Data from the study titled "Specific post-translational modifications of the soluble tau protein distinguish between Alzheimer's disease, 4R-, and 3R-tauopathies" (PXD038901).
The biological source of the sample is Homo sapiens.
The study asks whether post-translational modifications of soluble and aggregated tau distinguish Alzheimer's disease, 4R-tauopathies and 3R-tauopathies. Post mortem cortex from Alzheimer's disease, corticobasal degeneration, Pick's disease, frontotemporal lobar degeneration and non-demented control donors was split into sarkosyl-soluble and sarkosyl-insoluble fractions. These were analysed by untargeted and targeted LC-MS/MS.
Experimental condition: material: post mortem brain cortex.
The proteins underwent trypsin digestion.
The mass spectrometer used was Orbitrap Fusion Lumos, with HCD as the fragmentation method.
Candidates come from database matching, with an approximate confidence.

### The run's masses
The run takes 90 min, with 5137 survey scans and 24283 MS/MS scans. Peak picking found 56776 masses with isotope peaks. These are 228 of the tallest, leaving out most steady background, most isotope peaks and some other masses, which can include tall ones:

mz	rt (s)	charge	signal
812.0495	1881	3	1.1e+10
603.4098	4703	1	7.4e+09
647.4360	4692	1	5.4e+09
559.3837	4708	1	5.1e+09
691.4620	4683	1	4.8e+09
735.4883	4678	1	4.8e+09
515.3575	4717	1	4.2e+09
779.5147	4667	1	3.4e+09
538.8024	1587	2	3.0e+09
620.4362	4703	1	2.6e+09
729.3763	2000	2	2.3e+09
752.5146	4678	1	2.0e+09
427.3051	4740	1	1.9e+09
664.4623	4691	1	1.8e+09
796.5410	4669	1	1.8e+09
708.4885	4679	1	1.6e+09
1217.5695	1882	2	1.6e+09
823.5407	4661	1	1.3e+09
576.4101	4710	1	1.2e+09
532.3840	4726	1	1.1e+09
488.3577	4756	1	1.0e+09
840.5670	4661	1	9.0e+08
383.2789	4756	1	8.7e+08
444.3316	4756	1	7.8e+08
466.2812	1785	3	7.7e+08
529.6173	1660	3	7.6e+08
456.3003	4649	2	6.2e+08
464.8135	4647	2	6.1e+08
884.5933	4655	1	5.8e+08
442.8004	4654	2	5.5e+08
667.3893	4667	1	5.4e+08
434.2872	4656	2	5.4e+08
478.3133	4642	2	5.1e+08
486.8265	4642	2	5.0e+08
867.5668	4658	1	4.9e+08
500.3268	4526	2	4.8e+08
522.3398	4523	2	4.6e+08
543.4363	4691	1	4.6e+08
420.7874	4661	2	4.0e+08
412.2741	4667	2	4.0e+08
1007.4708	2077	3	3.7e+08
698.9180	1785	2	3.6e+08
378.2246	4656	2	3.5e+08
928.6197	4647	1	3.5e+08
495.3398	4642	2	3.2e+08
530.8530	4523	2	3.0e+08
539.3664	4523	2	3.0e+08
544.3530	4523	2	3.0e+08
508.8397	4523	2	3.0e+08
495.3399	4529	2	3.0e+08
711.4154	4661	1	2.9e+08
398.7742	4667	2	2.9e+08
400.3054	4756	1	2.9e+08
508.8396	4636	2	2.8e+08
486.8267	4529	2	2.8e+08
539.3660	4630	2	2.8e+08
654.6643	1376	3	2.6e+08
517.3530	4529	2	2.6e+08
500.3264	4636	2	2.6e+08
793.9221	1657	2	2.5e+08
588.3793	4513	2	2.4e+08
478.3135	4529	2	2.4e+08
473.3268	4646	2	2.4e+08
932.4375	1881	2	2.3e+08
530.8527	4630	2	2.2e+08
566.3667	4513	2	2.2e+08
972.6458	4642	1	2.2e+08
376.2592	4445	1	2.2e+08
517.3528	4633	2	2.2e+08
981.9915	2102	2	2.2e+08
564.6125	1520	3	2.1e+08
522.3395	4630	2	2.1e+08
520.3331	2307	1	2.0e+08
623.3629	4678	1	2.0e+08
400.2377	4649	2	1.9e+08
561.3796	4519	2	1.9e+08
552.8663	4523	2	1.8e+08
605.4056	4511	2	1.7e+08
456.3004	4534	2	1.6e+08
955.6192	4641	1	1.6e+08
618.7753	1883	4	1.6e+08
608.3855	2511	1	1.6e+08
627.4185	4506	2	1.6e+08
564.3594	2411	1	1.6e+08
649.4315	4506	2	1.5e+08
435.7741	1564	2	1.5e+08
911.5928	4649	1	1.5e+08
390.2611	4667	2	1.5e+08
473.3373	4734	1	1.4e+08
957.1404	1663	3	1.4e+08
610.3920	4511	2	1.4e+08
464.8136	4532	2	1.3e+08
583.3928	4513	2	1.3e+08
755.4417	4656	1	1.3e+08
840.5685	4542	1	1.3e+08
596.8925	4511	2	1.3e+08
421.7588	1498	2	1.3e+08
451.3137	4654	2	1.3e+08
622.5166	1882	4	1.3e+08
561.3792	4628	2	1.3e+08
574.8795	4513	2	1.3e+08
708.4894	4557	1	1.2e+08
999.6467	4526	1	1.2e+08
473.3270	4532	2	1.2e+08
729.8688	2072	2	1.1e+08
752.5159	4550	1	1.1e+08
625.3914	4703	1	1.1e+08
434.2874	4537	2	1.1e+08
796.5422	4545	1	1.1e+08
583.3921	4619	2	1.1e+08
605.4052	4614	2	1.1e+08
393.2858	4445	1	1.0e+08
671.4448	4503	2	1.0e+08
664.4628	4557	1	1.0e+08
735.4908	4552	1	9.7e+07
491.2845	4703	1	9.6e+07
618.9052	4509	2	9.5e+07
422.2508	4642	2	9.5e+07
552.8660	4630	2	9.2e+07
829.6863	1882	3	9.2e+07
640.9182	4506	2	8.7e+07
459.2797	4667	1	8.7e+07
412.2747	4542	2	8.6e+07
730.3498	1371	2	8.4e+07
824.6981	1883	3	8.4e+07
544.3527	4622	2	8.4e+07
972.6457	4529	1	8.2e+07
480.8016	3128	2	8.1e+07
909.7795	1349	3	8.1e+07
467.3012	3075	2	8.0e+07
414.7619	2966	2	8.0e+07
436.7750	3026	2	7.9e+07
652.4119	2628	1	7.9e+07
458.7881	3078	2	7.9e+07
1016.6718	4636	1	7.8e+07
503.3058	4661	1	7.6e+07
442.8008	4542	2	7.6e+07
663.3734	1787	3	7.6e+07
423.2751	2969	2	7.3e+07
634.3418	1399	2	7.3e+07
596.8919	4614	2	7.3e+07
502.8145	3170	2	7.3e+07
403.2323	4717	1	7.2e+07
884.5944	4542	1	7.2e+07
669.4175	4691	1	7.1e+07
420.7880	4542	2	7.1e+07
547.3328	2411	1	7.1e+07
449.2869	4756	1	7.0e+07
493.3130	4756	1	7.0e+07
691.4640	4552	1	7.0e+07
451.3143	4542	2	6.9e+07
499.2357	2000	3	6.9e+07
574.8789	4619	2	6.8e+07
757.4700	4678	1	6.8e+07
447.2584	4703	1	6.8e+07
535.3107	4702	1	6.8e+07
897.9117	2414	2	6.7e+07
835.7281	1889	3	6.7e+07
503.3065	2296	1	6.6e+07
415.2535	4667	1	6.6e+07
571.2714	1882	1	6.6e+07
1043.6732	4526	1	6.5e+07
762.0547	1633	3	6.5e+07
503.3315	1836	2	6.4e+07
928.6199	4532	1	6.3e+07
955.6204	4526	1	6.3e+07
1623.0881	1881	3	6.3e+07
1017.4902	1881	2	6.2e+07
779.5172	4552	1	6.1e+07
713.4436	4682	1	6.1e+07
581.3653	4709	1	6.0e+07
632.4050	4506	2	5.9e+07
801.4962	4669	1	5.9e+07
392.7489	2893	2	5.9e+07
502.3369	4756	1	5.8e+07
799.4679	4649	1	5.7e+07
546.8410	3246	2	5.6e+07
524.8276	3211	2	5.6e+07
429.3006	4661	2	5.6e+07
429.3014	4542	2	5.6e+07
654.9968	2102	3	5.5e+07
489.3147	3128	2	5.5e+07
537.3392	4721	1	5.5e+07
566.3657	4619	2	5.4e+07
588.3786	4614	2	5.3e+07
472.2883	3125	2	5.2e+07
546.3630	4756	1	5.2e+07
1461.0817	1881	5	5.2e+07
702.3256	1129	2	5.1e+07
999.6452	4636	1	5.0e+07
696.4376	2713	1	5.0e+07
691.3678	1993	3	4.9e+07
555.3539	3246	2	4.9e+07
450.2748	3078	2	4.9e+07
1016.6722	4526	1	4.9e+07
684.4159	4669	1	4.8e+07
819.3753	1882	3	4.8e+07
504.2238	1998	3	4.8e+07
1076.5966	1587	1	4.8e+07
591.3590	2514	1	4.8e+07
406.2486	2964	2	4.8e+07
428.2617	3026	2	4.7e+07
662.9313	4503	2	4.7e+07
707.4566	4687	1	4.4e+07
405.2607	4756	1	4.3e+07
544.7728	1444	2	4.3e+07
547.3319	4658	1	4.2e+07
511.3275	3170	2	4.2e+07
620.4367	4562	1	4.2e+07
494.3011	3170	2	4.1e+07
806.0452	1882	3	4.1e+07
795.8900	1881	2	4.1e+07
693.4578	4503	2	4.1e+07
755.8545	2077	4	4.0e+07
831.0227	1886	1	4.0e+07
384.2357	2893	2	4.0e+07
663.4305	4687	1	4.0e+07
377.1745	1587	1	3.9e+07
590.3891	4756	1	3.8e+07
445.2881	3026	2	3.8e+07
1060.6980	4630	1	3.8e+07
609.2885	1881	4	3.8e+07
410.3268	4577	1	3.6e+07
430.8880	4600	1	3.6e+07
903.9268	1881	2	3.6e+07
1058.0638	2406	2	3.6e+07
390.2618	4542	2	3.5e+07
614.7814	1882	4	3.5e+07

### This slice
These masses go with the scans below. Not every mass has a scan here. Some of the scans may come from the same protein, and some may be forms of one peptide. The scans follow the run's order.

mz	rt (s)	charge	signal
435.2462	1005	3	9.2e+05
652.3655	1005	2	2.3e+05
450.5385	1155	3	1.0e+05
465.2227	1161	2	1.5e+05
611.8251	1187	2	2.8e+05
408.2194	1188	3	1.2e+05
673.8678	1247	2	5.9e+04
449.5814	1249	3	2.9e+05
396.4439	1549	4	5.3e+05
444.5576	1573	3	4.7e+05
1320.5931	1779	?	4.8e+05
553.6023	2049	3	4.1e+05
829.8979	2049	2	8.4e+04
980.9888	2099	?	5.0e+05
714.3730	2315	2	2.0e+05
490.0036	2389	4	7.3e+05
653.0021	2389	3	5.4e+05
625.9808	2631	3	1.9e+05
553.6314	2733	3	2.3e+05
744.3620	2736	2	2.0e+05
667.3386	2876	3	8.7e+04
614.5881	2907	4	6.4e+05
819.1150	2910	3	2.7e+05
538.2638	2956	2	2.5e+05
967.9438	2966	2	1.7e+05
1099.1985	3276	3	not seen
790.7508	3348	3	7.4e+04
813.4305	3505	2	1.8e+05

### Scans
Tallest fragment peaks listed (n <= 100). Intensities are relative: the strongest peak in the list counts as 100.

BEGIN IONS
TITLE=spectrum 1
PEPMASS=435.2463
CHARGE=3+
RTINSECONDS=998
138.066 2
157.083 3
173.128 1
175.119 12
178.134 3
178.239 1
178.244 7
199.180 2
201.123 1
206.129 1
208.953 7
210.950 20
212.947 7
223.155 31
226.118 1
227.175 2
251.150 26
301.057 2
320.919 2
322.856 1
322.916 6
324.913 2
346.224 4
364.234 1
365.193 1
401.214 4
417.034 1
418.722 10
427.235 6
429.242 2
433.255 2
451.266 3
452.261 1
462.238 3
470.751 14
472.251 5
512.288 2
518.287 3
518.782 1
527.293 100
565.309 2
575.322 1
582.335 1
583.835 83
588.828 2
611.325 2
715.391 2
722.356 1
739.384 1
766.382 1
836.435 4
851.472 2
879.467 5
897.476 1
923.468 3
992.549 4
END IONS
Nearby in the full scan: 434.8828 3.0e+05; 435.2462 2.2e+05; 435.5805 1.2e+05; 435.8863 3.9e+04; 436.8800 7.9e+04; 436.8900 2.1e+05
Ion assignments: y1+ +R = 175.12, y3+ +PE = 401.21, y4+ +A = 472.25, y7++ +PQR = 427.24, y8++ +S = 470.75, y9++ +L = 527.29, y10++ +L = 583.84, b2+ +HL = 251.15, b3+ +L = 364.23, b4+ +S = 451.27, b8++ = 452.26, b10++ +PE = 565.31, y5-NH3+ = 611.33, y6-NH3+ = 739.38, y7-NH3+ = 836.44, y7-NH3++ = 418.72, y8-NH3+ = 923.47, y8-NH3++ = 462.24, y9-H2O++ = 518.29, y9-NH3++ = 518.78, y10-NH3++ = 575.32, b3-H2O+ = 346.22, b4-H2O+ = 433.26, a2+ = 223.16, precursor-H2O+++ = 429.24, internal LS-CO = 173.13, internal LL-CO = 199.18, internal LS = 201.12, internal PQ = 226.12, internal LL = 227.18
ID: HLLSPQRAPER [almost certain, 99%]

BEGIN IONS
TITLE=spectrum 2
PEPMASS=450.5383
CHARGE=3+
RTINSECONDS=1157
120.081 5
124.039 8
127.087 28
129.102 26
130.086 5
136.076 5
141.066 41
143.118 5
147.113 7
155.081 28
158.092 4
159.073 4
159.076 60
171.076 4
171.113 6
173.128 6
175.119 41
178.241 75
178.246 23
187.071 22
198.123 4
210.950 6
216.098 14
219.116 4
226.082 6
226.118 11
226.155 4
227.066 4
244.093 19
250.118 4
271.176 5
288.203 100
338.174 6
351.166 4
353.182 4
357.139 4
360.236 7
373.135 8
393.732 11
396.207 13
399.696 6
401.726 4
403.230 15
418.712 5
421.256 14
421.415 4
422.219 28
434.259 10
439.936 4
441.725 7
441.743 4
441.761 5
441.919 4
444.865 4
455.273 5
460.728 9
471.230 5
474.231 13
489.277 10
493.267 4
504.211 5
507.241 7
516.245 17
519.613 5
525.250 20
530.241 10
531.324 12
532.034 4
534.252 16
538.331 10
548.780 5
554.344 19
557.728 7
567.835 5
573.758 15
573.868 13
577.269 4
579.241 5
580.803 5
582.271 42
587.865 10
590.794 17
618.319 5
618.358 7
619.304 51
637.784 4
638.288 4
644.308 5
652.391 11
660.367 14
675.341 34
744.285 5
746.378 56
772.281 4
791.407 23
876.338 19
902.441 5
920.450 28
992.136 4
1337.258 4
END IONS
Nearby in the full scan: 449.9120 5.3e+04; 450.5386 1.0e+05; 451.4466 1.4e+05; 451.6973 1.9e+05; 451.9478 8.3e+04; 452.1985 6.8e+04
Ion assignments: y1+ +R = 175.12, y2+ +L = 288.20, y3+ +D = 403.23, y4+ +K = 531.32, y5+ +E = 660.37, y6+ +M = 791.41, y6++ = 396.21, y7+ +E = 920.45, y7++ = 460.73, y8++ +E = 525.25, y9++ +N = 582.27, b2+ +GE = 187.07, y1-NH3+ = 158.09, y2-NH3+ = 271.18, y7-H2O+ = 902.44, y8-H2O++ = 516.25, y9-NH3++ = 573.76, y10-H2O++ = 637.78, b10-H2O++ = 579.24, a2+ = 159.08, precursor-NH3+++ = 444.87, internal ENE = 373.14, internal MEKD = 504.21, y10-H2O++ 13C = 638.29
ID: GENEEMEKDLR [almost certain, 99%]

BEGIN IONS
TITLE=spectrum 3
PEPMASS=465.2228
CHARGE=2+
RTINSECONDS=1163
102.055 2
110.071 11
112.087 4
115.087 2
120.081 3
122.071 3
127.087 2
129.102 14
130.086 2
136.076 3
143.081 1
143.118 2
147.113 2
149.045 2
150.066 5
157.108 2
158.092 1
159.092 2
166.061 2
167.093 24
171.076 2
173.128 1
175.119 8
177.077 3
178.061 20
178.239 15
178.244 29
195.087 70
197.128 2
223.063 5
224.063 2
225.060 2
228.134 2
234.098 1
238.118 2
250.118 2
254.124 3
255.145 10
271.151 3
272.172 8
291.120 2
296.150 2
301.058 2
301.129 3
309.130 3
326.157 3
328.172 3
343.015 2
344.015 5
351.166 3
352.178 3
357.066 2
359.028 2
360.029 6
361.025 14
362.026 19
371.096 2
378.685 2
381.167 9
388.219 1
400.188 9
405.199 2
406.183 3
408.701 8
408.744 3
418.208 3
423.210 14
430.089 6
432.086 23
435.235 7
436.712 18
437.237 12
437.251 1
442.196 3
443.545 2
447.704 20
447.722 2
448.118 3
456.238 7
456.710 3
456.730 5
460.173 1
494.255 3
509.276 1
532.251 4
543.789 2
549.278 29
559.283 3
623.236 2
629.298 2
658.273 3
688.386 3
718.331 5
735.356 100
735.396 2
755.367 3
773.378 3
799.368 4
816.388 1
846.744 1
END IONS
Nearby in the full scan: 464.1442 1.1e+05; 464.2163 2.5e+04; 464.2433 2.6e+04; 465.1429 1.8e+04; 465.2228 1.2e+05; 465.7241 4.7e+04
Ion assignments: y1+ +R = 175.12, y2+ +P = 272.17, y3+ +Y = 435.24, y4+ +N = 549.28, y5+ +W = 735.36, y6++ +H = 436.71, b2+ +GH = 195.09, b3+ +W = 381.17, b5+ +NY = 658.27, y1-H2O+ = 157.11, y1-NH3+ = 158.09, y2-NH3+ = 255.15, y3-NH3+ = 418.21, y4-NH3+ = 532.25, y5-NH3+ = 718.33, b2-H2O+ = 177.08, a2+ = 167.09, precursor-NH3++ = 456.71, internal WN = 301.13, immonium H = 110.07, immonium R-NH3 = 112.09, immonium Y = 136.08, immonium W = 159.09
ID: GHWNYPR [almost certain, 99%]

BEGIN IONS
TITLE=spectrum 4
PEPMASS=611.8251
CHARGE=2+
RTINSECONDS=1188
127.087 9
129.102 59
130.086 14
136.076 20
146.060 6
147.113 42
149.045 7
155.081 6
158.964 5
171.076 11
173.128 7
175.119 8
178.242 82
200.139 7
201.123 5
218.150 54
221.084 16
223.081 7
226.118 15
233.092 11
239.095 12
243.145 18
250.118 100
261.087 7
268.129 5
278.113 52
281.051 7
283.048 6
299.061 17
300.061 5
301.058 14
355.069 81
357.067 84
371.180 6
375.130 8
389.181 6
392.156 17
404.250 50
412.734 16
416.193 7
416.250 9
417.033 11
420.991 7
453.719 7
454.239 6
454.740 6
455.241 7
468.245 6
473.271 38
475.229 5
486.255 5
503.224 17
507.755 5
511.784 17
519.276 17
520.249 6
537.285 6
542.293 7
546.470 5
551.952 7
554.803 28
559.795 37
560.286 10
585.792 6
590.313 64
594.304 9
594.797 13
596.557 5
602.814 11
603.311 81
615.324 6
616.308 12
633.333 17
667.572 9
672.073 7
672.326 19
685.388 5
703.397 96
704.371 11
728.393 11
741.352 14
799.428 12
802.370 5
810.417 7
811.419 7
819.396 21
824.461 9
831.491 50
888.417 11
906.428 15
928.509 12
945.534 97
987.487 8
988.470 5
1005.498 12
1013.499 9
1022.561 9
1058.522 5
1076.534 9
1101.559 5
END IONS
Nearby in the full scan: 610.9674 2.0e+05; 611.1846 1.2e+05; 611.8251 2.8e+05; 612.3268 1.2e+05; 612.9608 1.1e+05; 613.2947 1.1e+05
Ion assignments: y1+ +K = 147.11, y2+ +A = 218.15, y4+ +SV = 404.25, y5+ +D = 519.28, y6+ +A = 590.31, y7+ +L = 703.40, y8+ +K = 831.49, y8++ = 416.25, y9+ +N = 945.53, y9++ = 473.27, y10++ +Y = 554.80, b2+ +NY = 278.11, b3+ +N = 392.16, b4+ +K = 520.25, b5+ +L = 633.33, b6+ +A = 704.37, b7+ +D = 819.40, b8+ +S = 906.43, b8++ = 453.72, b9+ +V = 1005.50, b10+ +A = 1076.53, y1-H2O+ = 129.10, y1-NH3+ = 130.09, y2-H2O+ = 200.14, y2-NH3+ = 201.12, y7-H2O+ = 685.39, y9-NH3+ = 928.51, b2-NH3+ = 261.09, b3-NH3+ = 375.13, b4-NH3+ = 503.22, b5-H2O+ = 615.32, b5-NH3+ = 616.31, b7-NH3+ = 802.37, b8-H2O+ = 888.42, b9-H2O+ = 987.49, b9-NH3+ = 988.47, b10-H2O+ = 1058.52, a2+ = 250.12, precursor-H2O++ = 602.81, precursor-NH3++ = 603.31, internal NK = 243.15, immonium Y = 136.08
ID: NYNKLADSVAK [almost certain, 99%]

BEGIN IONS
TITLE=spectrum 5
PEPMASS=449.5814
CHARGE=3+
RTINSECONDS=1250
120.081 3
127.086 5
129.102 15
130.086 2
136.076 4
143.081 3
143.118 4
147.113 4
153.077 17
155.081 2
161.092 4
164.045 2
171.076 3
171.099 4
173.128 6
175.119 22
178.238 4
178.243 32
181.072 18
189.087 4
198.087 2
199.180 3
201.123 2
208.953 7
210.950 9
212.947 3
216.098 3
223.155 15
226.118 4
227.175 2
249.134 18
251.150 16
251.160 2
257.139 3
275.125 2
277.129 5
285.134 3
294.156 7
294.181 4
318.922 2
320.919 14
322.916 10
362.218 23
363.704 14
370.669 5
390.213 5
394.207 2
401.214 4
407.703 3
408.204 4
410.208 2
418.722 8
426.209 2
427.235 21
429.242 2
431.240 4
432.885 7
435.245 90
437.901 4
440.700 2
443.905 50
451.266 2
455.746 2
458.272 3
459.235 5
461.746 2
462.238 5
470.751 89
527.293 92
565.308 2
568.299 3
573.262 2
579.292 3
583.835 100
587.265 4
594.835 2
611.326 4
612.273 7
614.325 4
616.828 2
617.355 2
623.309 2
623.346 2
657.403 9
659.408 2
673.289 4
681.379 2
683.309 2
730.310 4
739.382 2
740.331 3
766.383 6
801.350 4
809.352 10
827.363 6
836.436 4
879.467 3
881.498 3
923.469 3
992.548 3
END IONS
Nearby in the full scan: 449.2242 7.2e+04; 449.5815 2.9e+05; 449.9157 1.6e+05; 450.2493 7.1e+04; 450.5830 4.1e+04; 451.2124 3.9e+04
Relative to scan 1, the neutral mass is about 43.01 Da heavier. Recurring here: that scan's y1+, y3+, y7++, y8++, y9++ and y10++. Shifted by that mass: that scan's b2+ to 294.16.
Ion assignments: y1+ +R = 175.12, y3+ +PE = 401.21, y7++ = 427.24, y8++ +S = 470.75, y9++ +L = 527.29, y10++ +L = 583.84, b1+ +(+43.01)-H = 181.07, b2+ +L = 294.16, y5-NH3+ = 611.33, y6-NH3+ = 739.38, y7-NH3+ = 836.44, y7-NH3++ = 418.72, y8-NH3+ = 923.47, y8-H2O++ = 461.75, y8-NH3++ = 462.24, b7-H2O++ = 429.24, a1+ = 153.08, precursor-NH3+++ = 443.91, internal LS-CO = 173.13, internal LL-CO = 199.18, internal LS = 201.12, internal PQ = 226.12, internal LL = 227.18
ID: (+43.01)-HLLSPQRAPER [highly likely, 85%]

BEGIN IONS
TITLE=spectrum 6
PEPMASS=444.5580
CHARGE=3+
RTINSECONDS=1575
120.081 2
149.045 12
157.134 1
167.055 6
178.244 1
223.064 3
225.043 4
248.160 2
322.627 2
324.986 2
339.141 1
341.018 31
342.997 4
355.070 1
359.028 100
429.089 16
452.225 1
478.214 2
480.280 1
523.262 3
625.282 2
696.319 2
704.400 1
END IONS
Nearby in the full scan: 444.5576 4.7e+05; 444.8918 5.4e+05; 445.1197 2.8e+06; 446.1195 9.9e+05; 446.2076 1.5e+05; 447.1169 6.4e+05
Ion assignments: y2+ +TK = 248.16, y4+ +DD = 478.21, y5+ +F = 625.28, y6+ +A = 696.32, b3+ +NSH = 339.14, b4+ +I = 452.23, b5+ +A = 523.26, immonium F = 120.08
ID: NSHIAIAFDDTK [highly likely, 90%]

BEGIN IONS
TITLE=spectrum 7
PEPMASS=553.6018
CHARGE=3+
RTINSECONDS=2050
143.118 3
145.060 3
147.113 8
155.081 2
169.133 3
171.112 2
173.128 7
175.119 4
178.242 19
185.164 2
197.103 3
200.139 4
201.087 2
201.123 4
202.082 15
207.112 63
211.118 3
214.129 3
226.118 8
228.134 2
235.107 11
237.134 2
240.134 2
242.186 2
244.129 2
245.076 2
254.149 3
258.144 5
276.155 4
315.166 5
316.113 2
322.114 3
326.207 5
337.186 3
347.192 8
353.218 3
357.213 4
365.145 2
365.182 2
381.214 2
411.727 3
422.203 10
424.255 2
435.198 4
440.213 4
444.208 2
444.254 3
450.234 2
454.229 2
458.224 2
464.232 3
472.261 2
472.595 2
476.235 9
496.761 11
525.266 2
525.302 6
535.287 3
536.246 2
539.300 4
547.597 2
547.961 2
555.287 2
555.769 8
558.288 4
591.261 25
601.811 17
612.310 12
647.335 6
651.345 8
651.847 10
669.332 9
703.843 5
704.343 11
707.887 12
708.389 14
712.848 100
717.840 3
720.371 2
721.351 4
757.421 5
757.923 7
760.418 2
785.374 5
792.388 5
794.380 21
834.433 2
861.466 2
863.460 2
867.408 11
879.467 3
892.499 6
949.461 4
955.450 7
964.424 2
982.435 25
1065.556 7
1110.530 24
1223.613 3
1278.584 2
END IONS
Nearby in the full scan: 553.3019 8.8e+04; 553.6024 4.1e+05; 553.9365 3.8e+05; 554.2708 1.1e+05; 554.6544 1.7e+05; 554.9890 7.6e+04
Ion assignments: y1+ +K = 147.11, y2+ +E = 276.16, y3+ +A = 347.19, y4+ +E = 476.24, y5+ +D = 591.26, y6+ +I = 704.34, y7+ +Y = 867.41, y8+ +D = 982.44, y9+ +K = 1110.53, y9++ = 555.77, y10+ +I = 1223.61, y10++ = 612.31, y11++ +N = 669.33, y12++ +S = 712.85, y13++ +Y = 794.38, b2+ +AY = 235.11, b7+ = 792.39, b8+ +Y = 955.45, y2-H2O+ = 258.14, y4-H2O+ = 458.22, y8-H2O+ = 964.42, y12-H2O++ = 703.84, y13-H2O++ = 785.37, a2+ = 207.11, precursor-H2O+++ = 547.60, internal NI-CO = 200.14, internal EA = 201.09, internal SN = 202.08, internal NI = 228.13, internal IK = 242.19, internal KD = 244.13, internal DE = 245.08, internal SNI = 315.17, internal DEA = 316.11, internal IKD = 357.21, internal YSN = 365.15
ID: AYSNIKDYIDEAEK [almost certain, 99%]

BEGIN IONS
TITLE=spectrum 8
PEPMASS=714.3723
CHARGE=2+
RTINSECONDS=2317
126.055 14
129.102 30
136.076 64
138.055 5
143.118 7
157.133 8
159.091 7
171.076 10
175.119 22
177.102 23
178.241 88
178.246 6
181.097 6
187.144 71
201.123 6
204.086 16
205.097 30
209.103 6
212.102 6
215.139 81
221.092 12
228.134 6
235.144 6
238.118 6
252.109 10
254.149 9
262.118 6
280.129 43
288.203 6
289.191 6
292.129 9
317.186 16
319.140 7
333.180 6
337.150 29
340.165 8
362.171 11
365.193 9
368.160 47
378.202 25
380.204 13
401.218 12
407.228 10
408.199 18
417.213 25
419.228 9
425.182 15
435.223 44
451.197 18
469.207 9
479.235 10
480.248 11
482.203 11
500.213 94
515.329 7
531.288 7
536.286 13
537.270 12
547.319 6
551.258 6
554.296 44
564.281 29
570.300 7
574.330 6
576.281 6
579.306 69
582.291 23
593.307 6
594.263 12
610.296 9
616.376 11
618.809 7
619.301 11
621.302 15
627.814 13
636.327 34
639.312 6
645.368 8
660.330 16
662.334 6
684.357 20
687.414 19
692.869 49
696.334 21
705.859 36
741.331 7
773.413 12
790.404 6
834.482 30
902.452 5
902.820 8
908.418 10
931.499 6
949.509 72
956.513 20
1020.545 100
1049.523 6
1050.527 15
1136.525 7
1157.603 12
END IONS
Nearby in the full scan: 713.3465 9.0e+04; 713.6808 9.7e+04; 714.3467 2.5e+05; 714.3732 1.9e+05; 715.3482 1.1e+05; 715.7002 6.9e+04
Ion assignments: y1+ +R = 175.12, y2+ +L = 288.20, y4+ +VQ = 515.33, y5+ +T = 616.38, y6+ +A = 687.41, y7+ +F = 834.48, y8+ +D = 949.51, y9+ +A = 1020.55, y10+ +H = 1157.60, y10++ = 579.31, y11++ +N = 636.33, b3+ +(+43.01)-INH = 408.20, b4+ +A = 479.24, b5+ +D = 594.26, b6+ +F = 741.33, y8-H2O+ = 931.50, y10-H2O++ = 570.30, y11-NH3++ = 627.81, b11-NH3++ = 618.81, a1+ = 129.10, a3+ = 380.20, precursor-NH3++ = 705.86, internal FATV = 419.23
ID: (+43.01)-INHADFATVQLR [highly likely, 85%]

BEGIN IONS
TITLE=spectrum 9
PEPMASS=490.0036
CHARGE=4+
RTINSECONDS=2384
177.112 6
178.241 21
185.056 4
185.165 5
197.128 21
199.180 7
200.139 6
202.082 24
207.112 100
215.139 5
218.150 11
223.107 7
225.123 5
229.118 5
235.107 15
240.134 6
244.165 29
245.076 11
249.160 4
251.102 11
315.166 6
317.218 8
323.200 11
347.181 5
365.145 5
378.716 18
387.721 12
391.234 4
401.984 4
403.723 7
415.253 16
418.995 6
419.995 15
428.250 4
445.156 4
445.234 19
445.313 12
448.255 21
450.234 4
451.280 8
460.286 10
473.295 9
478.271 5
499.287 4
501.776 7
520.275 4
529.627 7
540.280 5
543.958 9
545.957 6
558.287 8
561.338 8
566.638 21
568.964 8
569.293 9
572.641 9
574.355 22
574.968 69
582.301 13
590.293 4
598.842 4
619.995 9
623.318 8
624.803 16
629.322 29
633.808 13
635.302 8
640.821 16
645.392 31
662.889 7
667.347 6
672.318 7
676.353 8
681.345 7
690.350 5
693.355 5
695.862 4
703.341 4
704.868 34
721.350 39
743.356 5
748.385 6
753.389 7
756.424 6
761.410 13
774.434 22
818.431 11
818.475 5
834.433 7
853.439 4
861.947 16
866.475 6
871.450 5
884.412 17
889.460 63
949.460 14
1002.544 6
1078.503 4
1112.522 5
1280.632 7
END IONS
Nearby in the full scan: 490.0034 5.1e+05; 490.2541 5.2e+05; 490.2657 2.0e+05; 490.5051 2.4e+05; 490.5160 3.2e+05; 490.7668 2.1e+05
Against scan 7, this peptide measures about 298.20 Da heavier. The peaks in common include scan 7's b2+. Shifted by that mass: scan 7's y1+ to 445.31 (y4+ here), y2+ to 574.36 (y5+ here), y3+ to 645.39 (y6+ here), y4+ to 774.43 (y7+ here), y5+ to 889.46 (y8+ here).
Ion assignments: y2+ +AK = 218.15, y3+ +V = 317.22, y4+ +K = 445.31, y5+ +E = 574.36, y6+ +A = 645.39, y6++ = 323.20, y7+ +E = 774.43, y7++ = 387.72, y8+ +D = 889.46, y8++ = 445.23, y9+ +I = 1002.54, y9++ = 501.78, y11+ +DY = 1280.63, y11++ = 640.82, y12++ +K = 704.87, y13++ +I = 761.41, y14++ +N = 818.43, y14+++ = 545.96, y15++ +S = 861.95, y15+++ = 574.97, y16+++ +Y = 629.32, b2+ +AY = 235.11, y2-H2O+ = 200.14, y7-H2O+ = 756.42, y7-H2O++ = 378.72, y8-H2O+ = 871.45, y12-H2O++ = 695.86, y15-NH3++ = 853.44, a2+ = 207.11, internal SN = 202.08, internal YS-CO = 223.11, internal ID = 229.12, internal DE = 245.08, internal YS = 251.10, internal SNI = 315.17, internal YSN = 365.15, internal AEKV = 428.25, internal DEAE = 445.16, internal IKDY = 520.28
ID: AYSNIKDYIDEAEKVAK [almost certain, 99%]
Apparently also in the isolation window: ELEDFKLQHGSILGFPK, charge 4, m/z 490.27; its peaks: y2+ = 244.17, y3+ = 391.23, y4+ = 448.26, y5+ = 561.34, y8+ = 818.48

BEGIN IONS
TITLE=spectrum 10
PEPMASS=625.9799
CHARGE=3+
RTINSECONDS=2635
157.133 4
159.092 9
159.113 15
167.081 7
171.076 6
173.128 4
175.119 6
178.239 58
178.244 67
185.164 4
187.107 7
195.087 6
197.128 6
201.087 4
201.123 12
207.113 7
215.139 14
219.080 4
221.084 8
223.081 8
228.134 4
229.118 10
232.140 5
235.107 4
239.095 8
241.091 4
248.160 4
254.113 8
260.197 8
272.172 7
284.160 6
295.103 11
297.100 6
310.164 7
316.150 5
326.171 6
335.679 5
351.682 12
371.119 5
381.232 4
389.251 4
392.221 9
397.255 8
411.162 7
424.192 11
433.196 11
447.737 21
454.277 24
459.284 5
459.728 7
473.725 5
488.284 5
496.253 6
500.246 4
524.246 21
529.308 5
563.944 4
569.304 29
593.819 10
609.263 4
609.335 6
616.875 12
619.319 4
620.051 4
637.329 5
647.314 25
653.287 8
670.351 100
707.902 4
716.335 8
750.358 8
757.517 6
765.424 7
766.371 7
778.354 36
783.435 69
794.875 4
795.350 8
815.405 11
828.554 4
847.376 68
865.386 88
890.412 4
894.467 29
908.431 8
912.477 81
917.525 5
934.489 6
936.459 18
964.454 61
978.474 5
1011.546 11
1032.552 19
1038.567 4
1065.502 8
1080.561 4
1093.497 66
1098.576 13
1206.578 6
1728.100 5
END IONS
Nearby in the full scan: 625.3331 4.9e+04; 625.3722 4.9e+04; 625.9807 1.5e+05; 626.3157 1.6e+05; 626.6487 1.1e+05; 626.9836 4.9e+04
Ion assignments: y2+ +IK = 260.20, y3+ +H = 397.26, y4+ +G = 454.28, y5+ +D = 569.30, y6+ +T = 670.35, y6++ = 335.68, y7+ +L = 783.44, y7++ = 392.22, y8+ +E = 912.48, y9+ +V = 1011.55, y10+ +S = 1098.58, b2+ +DL = 229.12, b4+ +RD = 500.25, b5+ +F = 647.31, b6+ +M = 778.35, b7+ +S = 865.39, b7++ = 433.20, b8+ +V = 964.45, b9+ +E = 1093.50, b10+ +L = 1206.58, y7-H2O+ = 765.42, y8-H2O+ = 894.47, y8-H2O++ = 447.74, y10-H2O+ = 1080.56, y14-H2O++ = 815.41, b7-H2O+ = 847.38, b7-H2O++ = 424.19, b8-H2O++ = 473.73, a2+ = 201.12, a5+ = 619.32, a6+ = 750.36, a8+ = 936.46, a9+ = 1065.50, internal SV-CO = 159.11, internal SV = 187.11, internal GH = 195.09, internal LT-H2O = 197.13, internal LT = 215.14, internal MS = 219.08, internal SVE = 316.15, internal TDGH = 411.16
ID: DLRDFMSVELTDGHIK [almost certain, 99%]

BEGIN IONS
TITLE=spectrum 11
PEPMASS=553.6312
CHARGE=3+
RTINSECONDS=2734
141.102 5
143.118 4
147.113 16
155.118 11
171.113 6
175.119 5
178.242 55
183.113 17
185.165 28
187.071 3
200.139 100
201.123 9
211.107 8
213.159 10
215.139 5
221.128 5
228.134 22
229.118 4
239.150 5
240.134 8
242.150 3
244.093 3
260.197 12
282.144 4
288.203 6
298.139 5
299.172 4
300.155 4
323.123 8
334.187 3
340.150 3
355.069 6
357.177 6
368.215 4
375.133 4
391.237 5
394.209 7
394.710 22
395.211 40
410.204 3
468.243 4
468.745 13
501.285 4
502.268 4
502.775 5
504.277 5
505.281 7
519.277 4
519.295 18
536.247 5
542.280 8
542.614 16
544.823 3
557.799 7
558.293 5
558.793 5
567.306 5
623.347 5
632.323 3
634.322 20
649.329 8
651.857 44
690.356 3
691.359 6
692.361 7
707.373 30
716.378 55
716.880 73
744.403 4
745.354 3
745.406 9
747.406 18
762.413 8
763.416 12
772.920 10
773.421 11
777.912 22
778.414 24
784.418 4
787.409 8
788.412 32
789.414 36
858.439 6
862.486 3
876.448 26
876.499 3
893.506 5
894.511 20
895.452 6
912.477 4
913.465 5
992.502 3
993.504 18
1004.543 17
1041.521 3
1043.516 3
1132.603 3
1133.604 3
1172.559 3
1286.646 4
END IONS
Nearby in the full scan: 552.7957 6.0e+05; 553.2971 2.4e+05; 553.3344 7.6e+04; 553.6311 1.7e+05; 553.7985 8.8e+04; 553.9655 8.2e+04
Ion assignments: y1+ +K = 147.11, y2+ +I = 260.20, y3+ +M = 391.24, y4+ +Q = 519.30, y5+ +D = 634.32, y6+ +I = 747.41, y7+ +E = 876.45, y8+ +K = 1004.54, y8++ = 502.78, y9+ +Q = 1132.60, y10++ +L = 623.35, y11++ +G = 651.86, y12++ +E = 716.38, y13++ +L = 772.92, b2+ +NL = 228.13, b3+ +E = 357.18, b8+ = 912.48, y4-H2O+ = 501.29, y4-NH3+ = 502.27, y7-H2O+ = 858.44, y9-H2O++ = 557.80, y9-NH3++ = 558.29, y12-H2O++ = 707.37, b2-NH3+ = 211.11, b3-NH3+ = 340.15, b8-NH3+ = 895.45, b9-H2O++ = 504.28, a2+ = 200.14, internal LEG-H2O = 282.14, internal GLQ = 299.17, internal LEG = 300.16, internal DQM = 375.13, y9-NH3++ 13C = 558.79, y12++ 13C = 716.88, y13++ 13C = 773.42, y9+ 13C = 1133.60
ID: NLEGLQKEIDQMIK [almost certain, 99%]

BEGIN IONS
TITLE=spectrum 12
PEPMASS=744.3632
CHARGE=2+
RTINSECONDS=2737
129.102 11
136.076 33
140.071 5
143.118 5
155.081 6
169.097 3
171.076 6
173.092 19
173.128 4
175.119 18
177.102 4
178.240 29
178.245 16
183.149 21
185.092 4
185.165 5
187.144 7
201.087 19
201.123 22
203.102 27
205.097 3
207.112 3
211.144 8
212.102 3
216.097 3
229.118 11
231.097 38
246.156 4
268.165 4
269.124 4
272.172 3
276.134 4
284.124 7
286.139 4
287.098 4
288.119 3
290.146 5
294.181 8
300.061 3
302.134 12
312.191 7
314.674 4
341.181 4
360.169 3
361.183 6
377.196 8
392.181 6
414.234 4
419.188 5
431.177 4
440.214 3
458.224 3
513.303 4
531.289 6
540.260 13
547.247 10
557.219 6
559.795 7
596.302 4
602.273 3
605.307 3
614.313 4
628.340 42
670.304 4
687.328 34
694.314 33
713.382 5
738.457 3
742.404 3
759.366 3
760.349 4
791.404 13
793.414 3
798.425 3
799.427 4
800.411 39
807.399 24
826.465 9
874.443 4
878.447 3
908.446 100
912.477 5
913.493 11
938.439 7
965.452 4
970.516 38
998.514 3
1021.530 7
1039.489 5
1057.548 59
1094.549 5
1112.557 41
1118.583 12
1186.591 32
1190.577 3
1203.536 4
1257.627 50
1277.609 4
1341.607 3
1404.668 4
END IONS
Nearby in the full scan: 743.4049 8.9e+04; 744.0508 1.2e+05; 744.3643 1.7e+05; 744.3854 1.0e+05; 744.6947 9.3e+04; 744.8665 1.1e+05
Ion assignments: y1+ +R = 175.12, y2+ +A = 246.16, y3+ +M = 377.20, y4+ +Y = 540.26, y5+ +F = 687.33, y6+ +L = 800.41, y7+ +L = 913.49, y8+ +G = 970.52, y9+ +S = 1057.55, y10+ +E = 1186.59, y11+ +A = 1257.63, b2+ +TE = 231.10, b3+ +A = 302.13, b4+ +E = 431.18, y3-NH3+ = 360.17, b3-H2O+ = 284.12, b6-H2O+ = 557.22, b7-H2O+ = 670.30, a2+ = 203.10, internal AES = 288.12, immonium Y = 136.08
ID: TEAESGLLFYMAR [almost certain, 99%]
Apparently also in the isolation window: DLYANTVLSGGTTM(+15.99)YPGIADR, charge 3, m/z 744.36; its peaks: b2+ = 229.12, y2+ = 290.15, y3+ = 361.18, b3+ = 392.18, y5+ = 531.29, y6+ = 628.34, y7+ = 791.40, y8+ = 938.44, y9+ = 1039.49, y13+ = 1341.61

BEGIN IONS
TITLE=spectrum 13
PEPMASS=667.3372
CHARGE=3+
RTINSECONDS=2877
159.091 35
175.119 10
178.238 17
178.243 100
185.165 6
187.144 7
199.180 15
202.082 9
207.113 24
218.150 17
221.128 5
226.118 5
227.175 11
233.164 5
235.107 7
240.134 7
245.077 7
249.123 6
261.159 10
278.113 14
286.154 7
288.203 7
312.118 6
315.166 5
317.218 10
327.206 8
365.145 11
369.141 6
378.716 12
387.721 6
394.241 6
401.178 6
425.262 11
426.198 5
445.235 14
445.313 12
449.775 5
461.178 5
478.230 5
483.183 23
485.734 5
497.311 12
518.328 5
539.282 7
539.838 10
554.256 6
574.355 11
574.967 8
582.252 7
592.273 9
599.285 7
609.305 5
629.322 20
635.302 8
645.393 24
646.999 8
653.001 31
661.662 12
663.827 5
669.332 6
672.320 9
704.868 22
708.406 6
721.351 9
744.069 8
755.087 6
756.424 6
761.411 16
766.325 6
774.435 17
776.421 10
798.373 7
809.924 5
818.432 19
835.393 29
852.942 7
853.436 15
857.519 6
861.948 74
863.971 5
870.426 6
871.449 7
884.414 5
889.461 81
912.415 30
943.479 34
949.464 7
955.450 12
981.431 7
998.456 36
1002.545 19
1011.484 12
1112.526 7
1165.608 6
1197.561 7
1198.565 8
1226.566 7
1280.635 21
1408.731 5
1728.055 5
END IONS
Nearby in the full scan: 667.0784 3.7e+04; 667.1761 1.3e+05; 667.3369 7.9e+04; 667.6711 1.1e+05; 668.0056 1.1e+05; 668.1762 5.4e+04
Compared with scan 9, the neutral mass is about 43.00 Da heavier. Recurring here: that scan's y9+, y11+, y12++, y13++, y14++, y15++, y15+++ and y16+++. Shifted by that mass: that scan's b2+ to 278.11.
Ion assignments: y2+ +AK = 218.15, y3+ +V = 317.22, y4+ +K = 445.31, y5+ +E = 574.36, y6+ +A = 645.39, y7+ +E = 774.44, y7++ = 387.72, y8+ +D = 889.46, y8++ = 445.24, y9+ +I = 1002.55, y10+ +Y = 1165.61, y11+ +D = 1280.64, y12+ +K = 1408.73, y12++ = 704.87, y13++ +I = 761.41, y14++ +N = 818.43, y15++ +S = 861.95, y15+++ = 574.97, y16++ +Y = 943.48, y16+++ = 629.32, b2+ +(+43.01)-AY = 278.11, b3+ +S = 365.15, b5+ +NI = 592.27, b7+ +KD = 835.39, b8+ +Y = 998.46, b10+ +ID = 1226.57, y7-H2O+ = 756.42, y7-H2O++ = 378.72, y8-H2O+ = 871.45, y14-NH3++ = 809.92, y15-H2O++ = 852.94, y15-NH3++ = 853.44, b4-H2O+ = 461.18, b8-NH3+ = 981.43, a10+ = 1198.57, precursor-NH3+++ = 661.66, internal SN = 202.08, internal DE = 245.08, internal SNI = 315.17, internal YSNI = 478.23
ID: (+43.01)-AYSNIKDYIDEAEKVAK [highly likely, 85%]

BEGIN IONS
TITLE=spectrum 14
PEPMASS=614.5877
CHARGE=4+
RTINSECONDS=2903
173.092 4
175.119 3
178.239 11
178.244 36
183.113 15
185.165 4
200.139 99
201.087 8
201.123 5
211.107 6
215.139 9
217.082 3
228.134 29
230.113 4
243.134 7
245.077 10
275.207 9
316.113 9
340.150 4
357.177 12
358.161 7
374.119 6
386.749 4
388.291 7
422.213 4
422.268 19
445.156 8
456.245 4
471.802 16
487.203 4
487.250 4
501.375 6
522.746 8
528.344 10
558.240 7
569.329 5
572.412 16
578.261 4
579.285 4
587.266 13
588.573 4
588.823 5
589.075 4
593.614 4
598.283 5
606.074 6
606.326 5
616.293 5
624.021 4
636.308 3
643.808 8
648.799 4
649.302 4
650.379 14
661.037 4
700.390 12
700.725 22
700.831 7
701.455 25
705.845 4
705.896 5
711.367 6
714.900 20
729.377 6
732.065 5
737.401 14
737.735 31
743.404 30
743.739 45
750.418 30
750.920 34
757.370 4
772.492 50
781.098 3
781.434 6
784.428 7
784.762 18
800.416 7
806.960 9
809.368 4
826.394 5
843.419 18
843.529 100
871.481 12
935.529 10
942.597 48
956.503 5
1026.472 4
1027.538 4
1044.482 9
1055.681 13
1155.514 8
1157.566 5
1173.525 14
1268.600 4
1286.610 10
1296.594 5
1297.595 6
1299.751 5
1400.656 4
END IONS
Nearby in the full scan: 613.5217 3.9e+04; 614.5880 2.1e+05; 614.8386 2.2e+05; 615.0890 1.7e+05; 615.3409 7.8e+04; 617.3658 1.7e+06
Ion assignments: y2+ +KK = 275.21, y3+ +L = 388.29, y4+ +L = 501.38, y5+ +A = 572.41, y6+ +E = 701.46, y7+ +A = 772.49, y7++ = 386.75, y8+ +A = 843.53, y8++ = 422.27, y9+ +V = 942.60, y9++ = 471.80, y10+ +L = 1055.68, y10++ = 528.34, y12+ +DE = 1299.75, y12++ = 650.38, y13++ +E = 714.90, y14++ +A = 750.42, y15++ +I = 806.96, y16++ +E = 871.48, y17++ +K = 935.53, y17+++ = 624.02, y19+++ +TQ = 700.39, y20+++ +E = 743.40, y21+++ +L = 781.10, b2+ +NL = 228.13, b3+ +E = 357.18, b7+ = 843.42, b7++ = 422.21, b8+ +I = 956.50, b9+ +A = 1027.54, b11++ +ED = 636.31, b12+ +E = 1400.66, b12++ = 700.83, b13++ +L = 757.37, y13-H2O++ = 705.90, b2-NH3+ = 211.11, b3-NH3+ = 340.15, b7-NH3+ = 826.39, a2+ = 200.14, internal AE-CO = 173.09, internal AE = 201.09, internal LE-CO = 215.14, internal ED-CO = 217.08, internal TQ = 230.11, internal LE = 243.13, internal ED = 245.08, internal AED = 316.11, internal DEL = 358.16, internal EDE = 374.12, internal AEDE = 445.16, internal EDEL = 487.20, internal ETQK = 487.25, y19+++ 13C = 700.73, y20+++ 13C = 743.74, y14++ 13C = 750.92, y21+++ 13C = 781.43
ID: NLETQKEIAEDELVAAEALLKK [almost certain, 99%]

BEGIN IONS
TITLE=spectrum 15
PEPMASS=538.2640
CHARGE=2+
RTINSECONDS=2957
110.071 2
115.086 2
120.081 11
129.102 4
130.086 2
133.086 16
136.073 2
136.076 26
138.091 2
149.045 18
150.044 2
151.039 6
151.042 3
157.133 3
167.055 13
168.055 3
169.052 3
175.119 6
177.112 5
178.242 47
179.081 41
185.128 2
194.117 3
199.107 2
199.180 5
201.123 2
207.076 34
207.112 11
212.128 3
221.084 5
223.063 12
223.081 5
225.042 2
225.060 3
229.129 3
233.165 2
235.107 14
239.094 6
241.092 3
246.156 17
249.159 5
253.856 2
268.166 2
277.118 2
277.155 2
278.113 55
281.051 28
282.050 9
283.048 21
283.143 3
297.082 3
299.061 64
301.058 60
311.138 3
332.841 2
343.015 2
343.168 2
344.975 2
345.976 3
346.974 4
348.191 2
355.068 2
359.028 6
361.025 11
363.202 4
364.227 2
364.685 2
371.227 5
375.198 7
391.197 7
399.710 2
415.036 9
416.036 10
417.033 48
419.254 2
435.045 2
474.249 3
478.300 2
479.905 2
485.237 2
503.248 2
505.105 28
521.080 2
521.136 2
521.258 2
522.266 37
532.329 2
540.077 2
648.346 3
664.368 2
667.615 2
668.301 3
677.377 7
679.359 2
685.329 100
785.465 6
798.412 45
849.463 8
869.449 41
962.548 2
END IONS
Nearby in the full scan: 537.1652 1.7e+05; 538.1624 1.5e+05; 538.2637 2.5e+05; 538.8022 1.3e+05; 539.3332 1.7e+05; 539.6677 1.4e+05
Ion assignments: y1+ +R = 175.12, y2+ +A = 246.16, y3+ +E = 375.20, y4+ +F = 522.27, y5+ +Y = 685.33, y5++ = 343.17, y6+ +I = 798.41, y6++ = 399.71, y7+ +A = 869.45, b1+ +(+43.01)-Y = 207.08, b2+ +A = 278.11, b3+ +I = 391.20, y2-NH3+ = 229.13, y5-NH3+ = 668.30, a1+ = 179.08, a3+ = 363.20, internal AI-CO = 157.13, internal AI = 185.13, internal IY-CO = 249.16, internal FE = 277.12, internal IY = 277.16, internal YF-CO = 283.14, internal YF = 311.14, internal AIY = 348.19, immonium F = 120.08, immonium Y = 136.08
ID: (+43.01)-YAIYFEAR [highly likely, 85%]

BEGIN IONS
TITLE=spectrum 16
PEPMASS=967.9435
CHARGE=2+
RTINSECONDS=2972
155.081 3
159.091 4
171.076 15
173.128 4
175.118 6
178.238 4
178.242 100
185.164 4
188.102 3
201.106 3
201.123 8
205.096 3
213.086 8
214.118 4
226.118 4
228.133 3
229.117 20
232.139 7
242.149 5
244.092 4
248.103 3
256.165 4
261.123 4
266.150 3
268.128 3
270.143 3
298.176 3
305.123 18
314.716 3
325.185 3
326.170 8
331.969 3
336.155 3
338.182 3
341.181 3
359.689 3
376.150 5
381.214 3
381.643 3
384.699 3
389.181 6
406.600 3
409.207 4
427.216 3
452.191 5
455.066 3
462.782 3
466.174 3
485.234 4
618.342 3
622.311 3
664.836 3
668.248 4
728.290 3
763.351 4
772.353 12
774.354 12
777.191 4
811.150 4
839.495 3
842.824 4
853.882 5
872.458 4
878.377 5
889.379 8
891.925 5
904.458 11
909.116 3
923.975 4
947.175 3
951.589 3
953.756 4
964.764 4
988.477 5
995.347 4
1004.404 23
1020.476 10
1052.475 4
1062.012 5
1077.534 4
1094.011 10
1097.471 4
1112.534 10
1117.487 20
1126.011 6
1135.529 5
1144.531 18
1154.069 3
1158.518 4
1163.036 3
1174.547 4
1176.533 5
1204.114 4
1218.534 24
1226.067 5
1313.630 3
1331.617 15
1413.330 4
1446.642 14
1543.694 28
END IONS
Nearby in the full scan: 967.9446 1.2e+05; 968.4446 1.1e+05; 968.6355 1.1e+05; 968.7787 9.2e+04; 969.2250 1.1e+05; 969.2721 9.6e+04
Ion assignments: y1+ +R = 175.12, y2+ +Y = 338.18, y5+ +SYW = 774.35, y6+ +D = 889.38, y7+ +D = 1004.40, y8+ +I = 1117.49, y9+ +T = 1218.53, y10+ +L = 1331.62, y11+ +D = 1446.64, y12+ +P = 1543.69, y12++ = 772.35, y13++ +Y = 853.88, b2+ +VE = 229.12, y12-H2O++ = 763.35, a2+ = 201.12, internal PDL = 326.17, internal YPD = 376.15, internal PDLT = 427.22, immonium W = 159.09
ID: VEYPDLTIDDSYWYR [almost certain, 99%]

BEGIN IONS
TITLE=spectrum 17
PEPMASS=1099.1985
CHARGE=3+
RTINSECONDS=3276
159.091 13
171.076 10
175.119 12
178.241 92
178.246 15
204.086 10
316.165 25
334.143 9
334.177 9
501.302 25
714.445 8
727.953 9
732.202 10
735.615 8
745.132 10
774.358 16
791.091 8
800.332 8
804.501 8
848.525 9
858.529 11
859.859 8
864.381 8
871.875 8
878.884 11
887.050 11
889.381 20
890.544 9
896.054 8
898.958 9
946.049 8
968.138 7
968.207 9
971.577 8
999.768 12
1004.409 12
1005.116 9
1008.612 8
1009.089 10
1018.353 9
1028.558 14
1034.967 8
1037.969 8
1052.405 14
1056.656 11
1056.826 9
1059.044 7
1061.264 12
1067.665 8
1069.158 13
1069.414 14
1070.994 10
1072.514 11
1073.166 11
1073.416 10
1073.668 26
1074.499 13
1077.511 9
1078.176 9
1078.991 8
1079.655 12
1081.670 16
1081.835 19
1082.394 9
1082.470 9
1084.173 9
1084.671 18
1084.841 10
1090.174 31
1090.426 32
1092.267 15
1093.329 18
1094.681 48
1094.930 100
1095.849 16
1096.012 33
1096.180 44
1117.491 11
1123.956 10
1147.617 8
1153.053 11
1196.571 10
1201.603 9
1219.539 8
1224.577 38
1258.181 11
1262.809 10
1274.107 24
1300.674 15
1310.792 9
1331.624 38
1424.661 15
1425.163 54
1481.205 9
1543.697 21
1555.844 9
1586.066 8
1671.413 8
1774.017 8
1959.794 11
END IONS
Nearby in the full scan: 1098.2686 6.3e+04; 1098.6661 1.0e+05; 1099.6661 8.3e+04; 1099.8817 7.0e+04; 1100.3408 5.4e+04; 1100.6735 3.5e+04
Ion assignments: y1+ +R = 175.12, y5+ = 774.36, y6+ +D = 889.38, y7+ +D = 1004.41, y8+ +I = 1117.49, y10+ +LT = 1331.62, y12+ +PD = 1543.70, y17++ = 1074.50, y21++ = 1224.58, y22++ +V = 1274.11, y24++ +WD = 1424.66, y25++ +L = 1481.21, b3+ +VSF = 334.18, b3-H2O+ = 316.17, immonium W = 159.09, y24++ 13C = 1425.16
ID: VSFLWDVGSGVGRVEYPDLTIDDSYWYR picked at isotope +1 [highly likely, 90%]

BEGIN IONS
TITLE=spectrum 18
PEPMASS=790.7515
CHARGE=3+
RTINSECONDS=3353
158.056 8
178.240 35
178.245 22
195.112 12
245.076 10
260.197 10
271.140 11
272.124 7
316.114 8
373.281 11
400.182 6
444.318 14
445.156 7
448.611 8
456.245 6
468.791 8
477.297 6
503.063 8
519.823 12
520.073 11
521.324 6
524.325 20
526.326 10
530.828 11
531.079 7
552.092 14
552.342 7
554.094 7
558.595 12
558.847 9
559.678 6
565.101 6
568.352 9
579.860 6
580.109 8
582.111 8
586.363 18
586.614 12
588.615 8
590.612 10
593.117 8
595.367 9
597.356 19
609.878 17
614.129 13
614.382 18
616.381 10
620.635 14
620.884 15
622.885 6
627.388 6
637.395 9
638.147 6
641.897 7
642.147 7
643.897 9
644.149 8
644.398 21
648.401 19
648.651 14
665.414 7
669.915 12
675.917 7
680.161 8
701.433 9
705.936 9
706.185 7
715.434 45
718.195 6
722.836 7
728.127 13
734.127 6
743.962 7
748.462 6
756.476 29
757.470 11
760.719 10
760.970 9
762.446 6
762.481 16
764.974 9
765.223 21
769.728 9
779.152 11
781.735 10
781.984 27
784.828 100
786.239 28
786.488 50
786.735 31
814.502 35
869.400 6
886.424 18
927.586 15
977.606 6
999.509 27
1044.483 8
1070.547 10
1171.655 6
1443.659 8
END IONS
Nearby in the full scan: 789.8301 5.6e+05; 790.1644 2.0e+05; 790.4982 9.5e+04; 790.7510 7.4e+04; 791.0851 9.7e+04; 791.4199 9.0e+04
Ion assignments: y2+ +LK = 260.20, y3+ +L = 373.28, y4+ +A = 444.32, y6+ +AE = 644.40, y7+ +A = 715.43, y8+ +V = 814.50, y9+ +L = 927.59, y11+ +DE = 1171.66, b1+ +(+43.01)-N = 158.06, b2+ +L = 271.14, b3+ +E = 400.18, b7+ = 886.42, b8+ +I = 999.51, b9+ +A = 1070.55, b12+ +EDE = 1443.66, b7-NH3+ = 869.40, internal AAE = 272.12, internal AED = 316.11, internal AEDE = 445.16
ID: (+43.01)-NLETQKEIAEDELVAAEALLK [highly likely, 90%]

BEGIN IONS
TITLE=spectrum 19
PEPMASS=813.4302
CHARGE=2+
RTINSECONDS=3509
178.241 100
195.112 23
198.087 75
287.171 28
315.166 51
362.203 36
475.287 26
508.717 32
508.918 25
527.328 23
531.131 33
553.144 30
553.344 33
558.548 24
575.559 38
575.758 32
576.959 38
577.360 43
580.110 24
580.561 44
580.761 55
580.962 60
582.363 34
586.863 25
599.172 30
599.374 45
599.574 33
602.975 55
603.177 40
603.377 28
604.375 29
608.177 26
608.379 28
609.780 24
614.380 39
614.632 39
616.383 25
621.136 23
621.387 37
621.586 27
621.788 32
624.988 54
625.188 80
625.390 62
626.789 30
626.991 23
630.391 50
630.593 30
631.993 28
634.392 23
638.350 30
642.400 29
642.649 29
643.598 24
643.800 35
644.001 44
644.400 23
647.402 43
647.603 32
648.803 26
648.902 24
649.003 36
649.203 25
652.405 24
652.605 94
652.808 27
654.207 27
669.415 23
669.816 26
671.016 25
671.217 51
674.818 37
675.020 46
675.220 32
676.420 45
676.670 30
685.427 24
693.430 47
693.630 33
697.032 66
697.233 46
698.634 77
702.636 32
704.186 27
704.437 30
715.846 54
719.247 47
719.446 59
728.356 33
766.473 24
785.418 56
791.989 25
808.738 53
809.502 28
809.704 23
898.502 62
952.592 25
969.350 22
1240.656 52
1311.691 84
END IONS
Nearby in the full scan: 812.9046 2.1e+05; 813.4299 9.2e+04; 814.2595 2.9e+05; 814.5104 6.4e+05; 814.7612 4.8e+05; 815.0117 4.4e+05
Ion assignments: y4+ = 362.20, y5+ +L = 475.29, y6+ +Y = 638.35, y7+ +F = 785.42, y8+ +L = 898.50, y11+ +DNL = 1240.66, y12+ +A = 1311.69, b3+ +(+43.01)-TAV = 315.17, b7+ = 728.36, b2-H2O+ = 198.09, a3+ = 287.17
ID: (+43.01)-TAVADNLLFYLGSAK [about even, 40%]

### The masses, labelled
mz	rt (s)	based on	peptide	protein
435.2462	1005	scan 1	HLLSPQRAPER	LAMA2
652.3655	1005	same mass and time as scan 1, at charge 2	HLLSPQRAPER	LAMA2
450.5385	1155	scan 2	GENEEMEKDLR	LAMA2
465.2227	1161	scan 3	GHWNYPR	LAMA2
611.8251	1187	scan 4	NYNKLADSVAK	LAMA2
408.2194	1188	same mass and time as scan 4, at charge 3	NYNKLADSVAK	LAMA2
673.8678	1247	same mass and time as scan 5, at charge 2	(+43.01)-HLLSPQRAPER	LAMA2
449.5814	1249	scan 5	(+43.01)-HLLSPQRAPER	LAMA2
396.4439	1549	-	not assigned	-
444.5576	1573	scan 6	NSHIAIAFDDTK	LAMA2
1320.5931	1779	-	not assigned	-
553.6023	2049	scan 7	AYSNIKDYIDEAEK	LAMA2
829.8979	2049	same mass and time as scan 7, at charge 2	AYSNIKDYIDEAEK	LAMA2
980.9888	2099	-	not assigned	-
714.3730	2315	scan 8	(+43.01)-INHADFATVQLR	LAMA2
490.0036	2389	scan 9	AYSNIKDYIDEAEKVAK	LAMA2
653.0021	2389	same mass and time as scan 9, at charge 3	AYSNIKDYIDEAEKVAK	LAMA2
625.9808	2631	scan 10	DLRDFMSVELTDGHIK	LAMA2
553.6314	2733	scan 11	NLEGLQKEIDQMIK	LAMA2
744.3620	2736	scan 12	TEAESGLLFYMAR	LAMA2
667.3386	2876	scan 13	(+43.01)-AYSNIKDYIDEAEKVAK	LAMA2
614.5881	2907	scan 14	NLETQKEIAEDELVAAEALLKK	LAMA2
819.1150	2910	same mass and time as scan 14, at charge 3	NLETQKEIAEDELVAAEALLKK	LAMA2
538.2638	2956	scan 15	(+43.01)-YAIYFEAR	LAMA2
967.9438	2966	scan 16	VEYPDLTIDDSYWYR	LAMA2
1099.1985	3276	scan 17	VSFLWDVGSGVGRVEYPDLTIDDSYWYR picked at isotope +1	LAMA2
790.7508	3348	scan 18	(+43.01)-NLETQKEIAEDELVAAEALLK	LAMA2
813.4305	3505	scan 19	(+43.01)-TAVADNLLFYLGSAK (only a guess)	LAMA2, if the peptide is right

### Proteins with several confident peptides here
- Scans 1, 2, 3, 4, 5, 6, 7, 8, 9, 10, 11, 12, 13, 14, 15, 16, 17 and 18: 16 peptides of Laminin subunit alpha-2 (LAMA2, P24043). These scans cover residues 1096-1102, 1255-1262, 1621-1631, 1713-1726, 1732-1753, 1763-1773, 1927-1943, 2068-2078, 2204-2231, 2384-2399, 2771-2782 and 2795-2819 of its 3122 residues. Scan 19 may belong here too.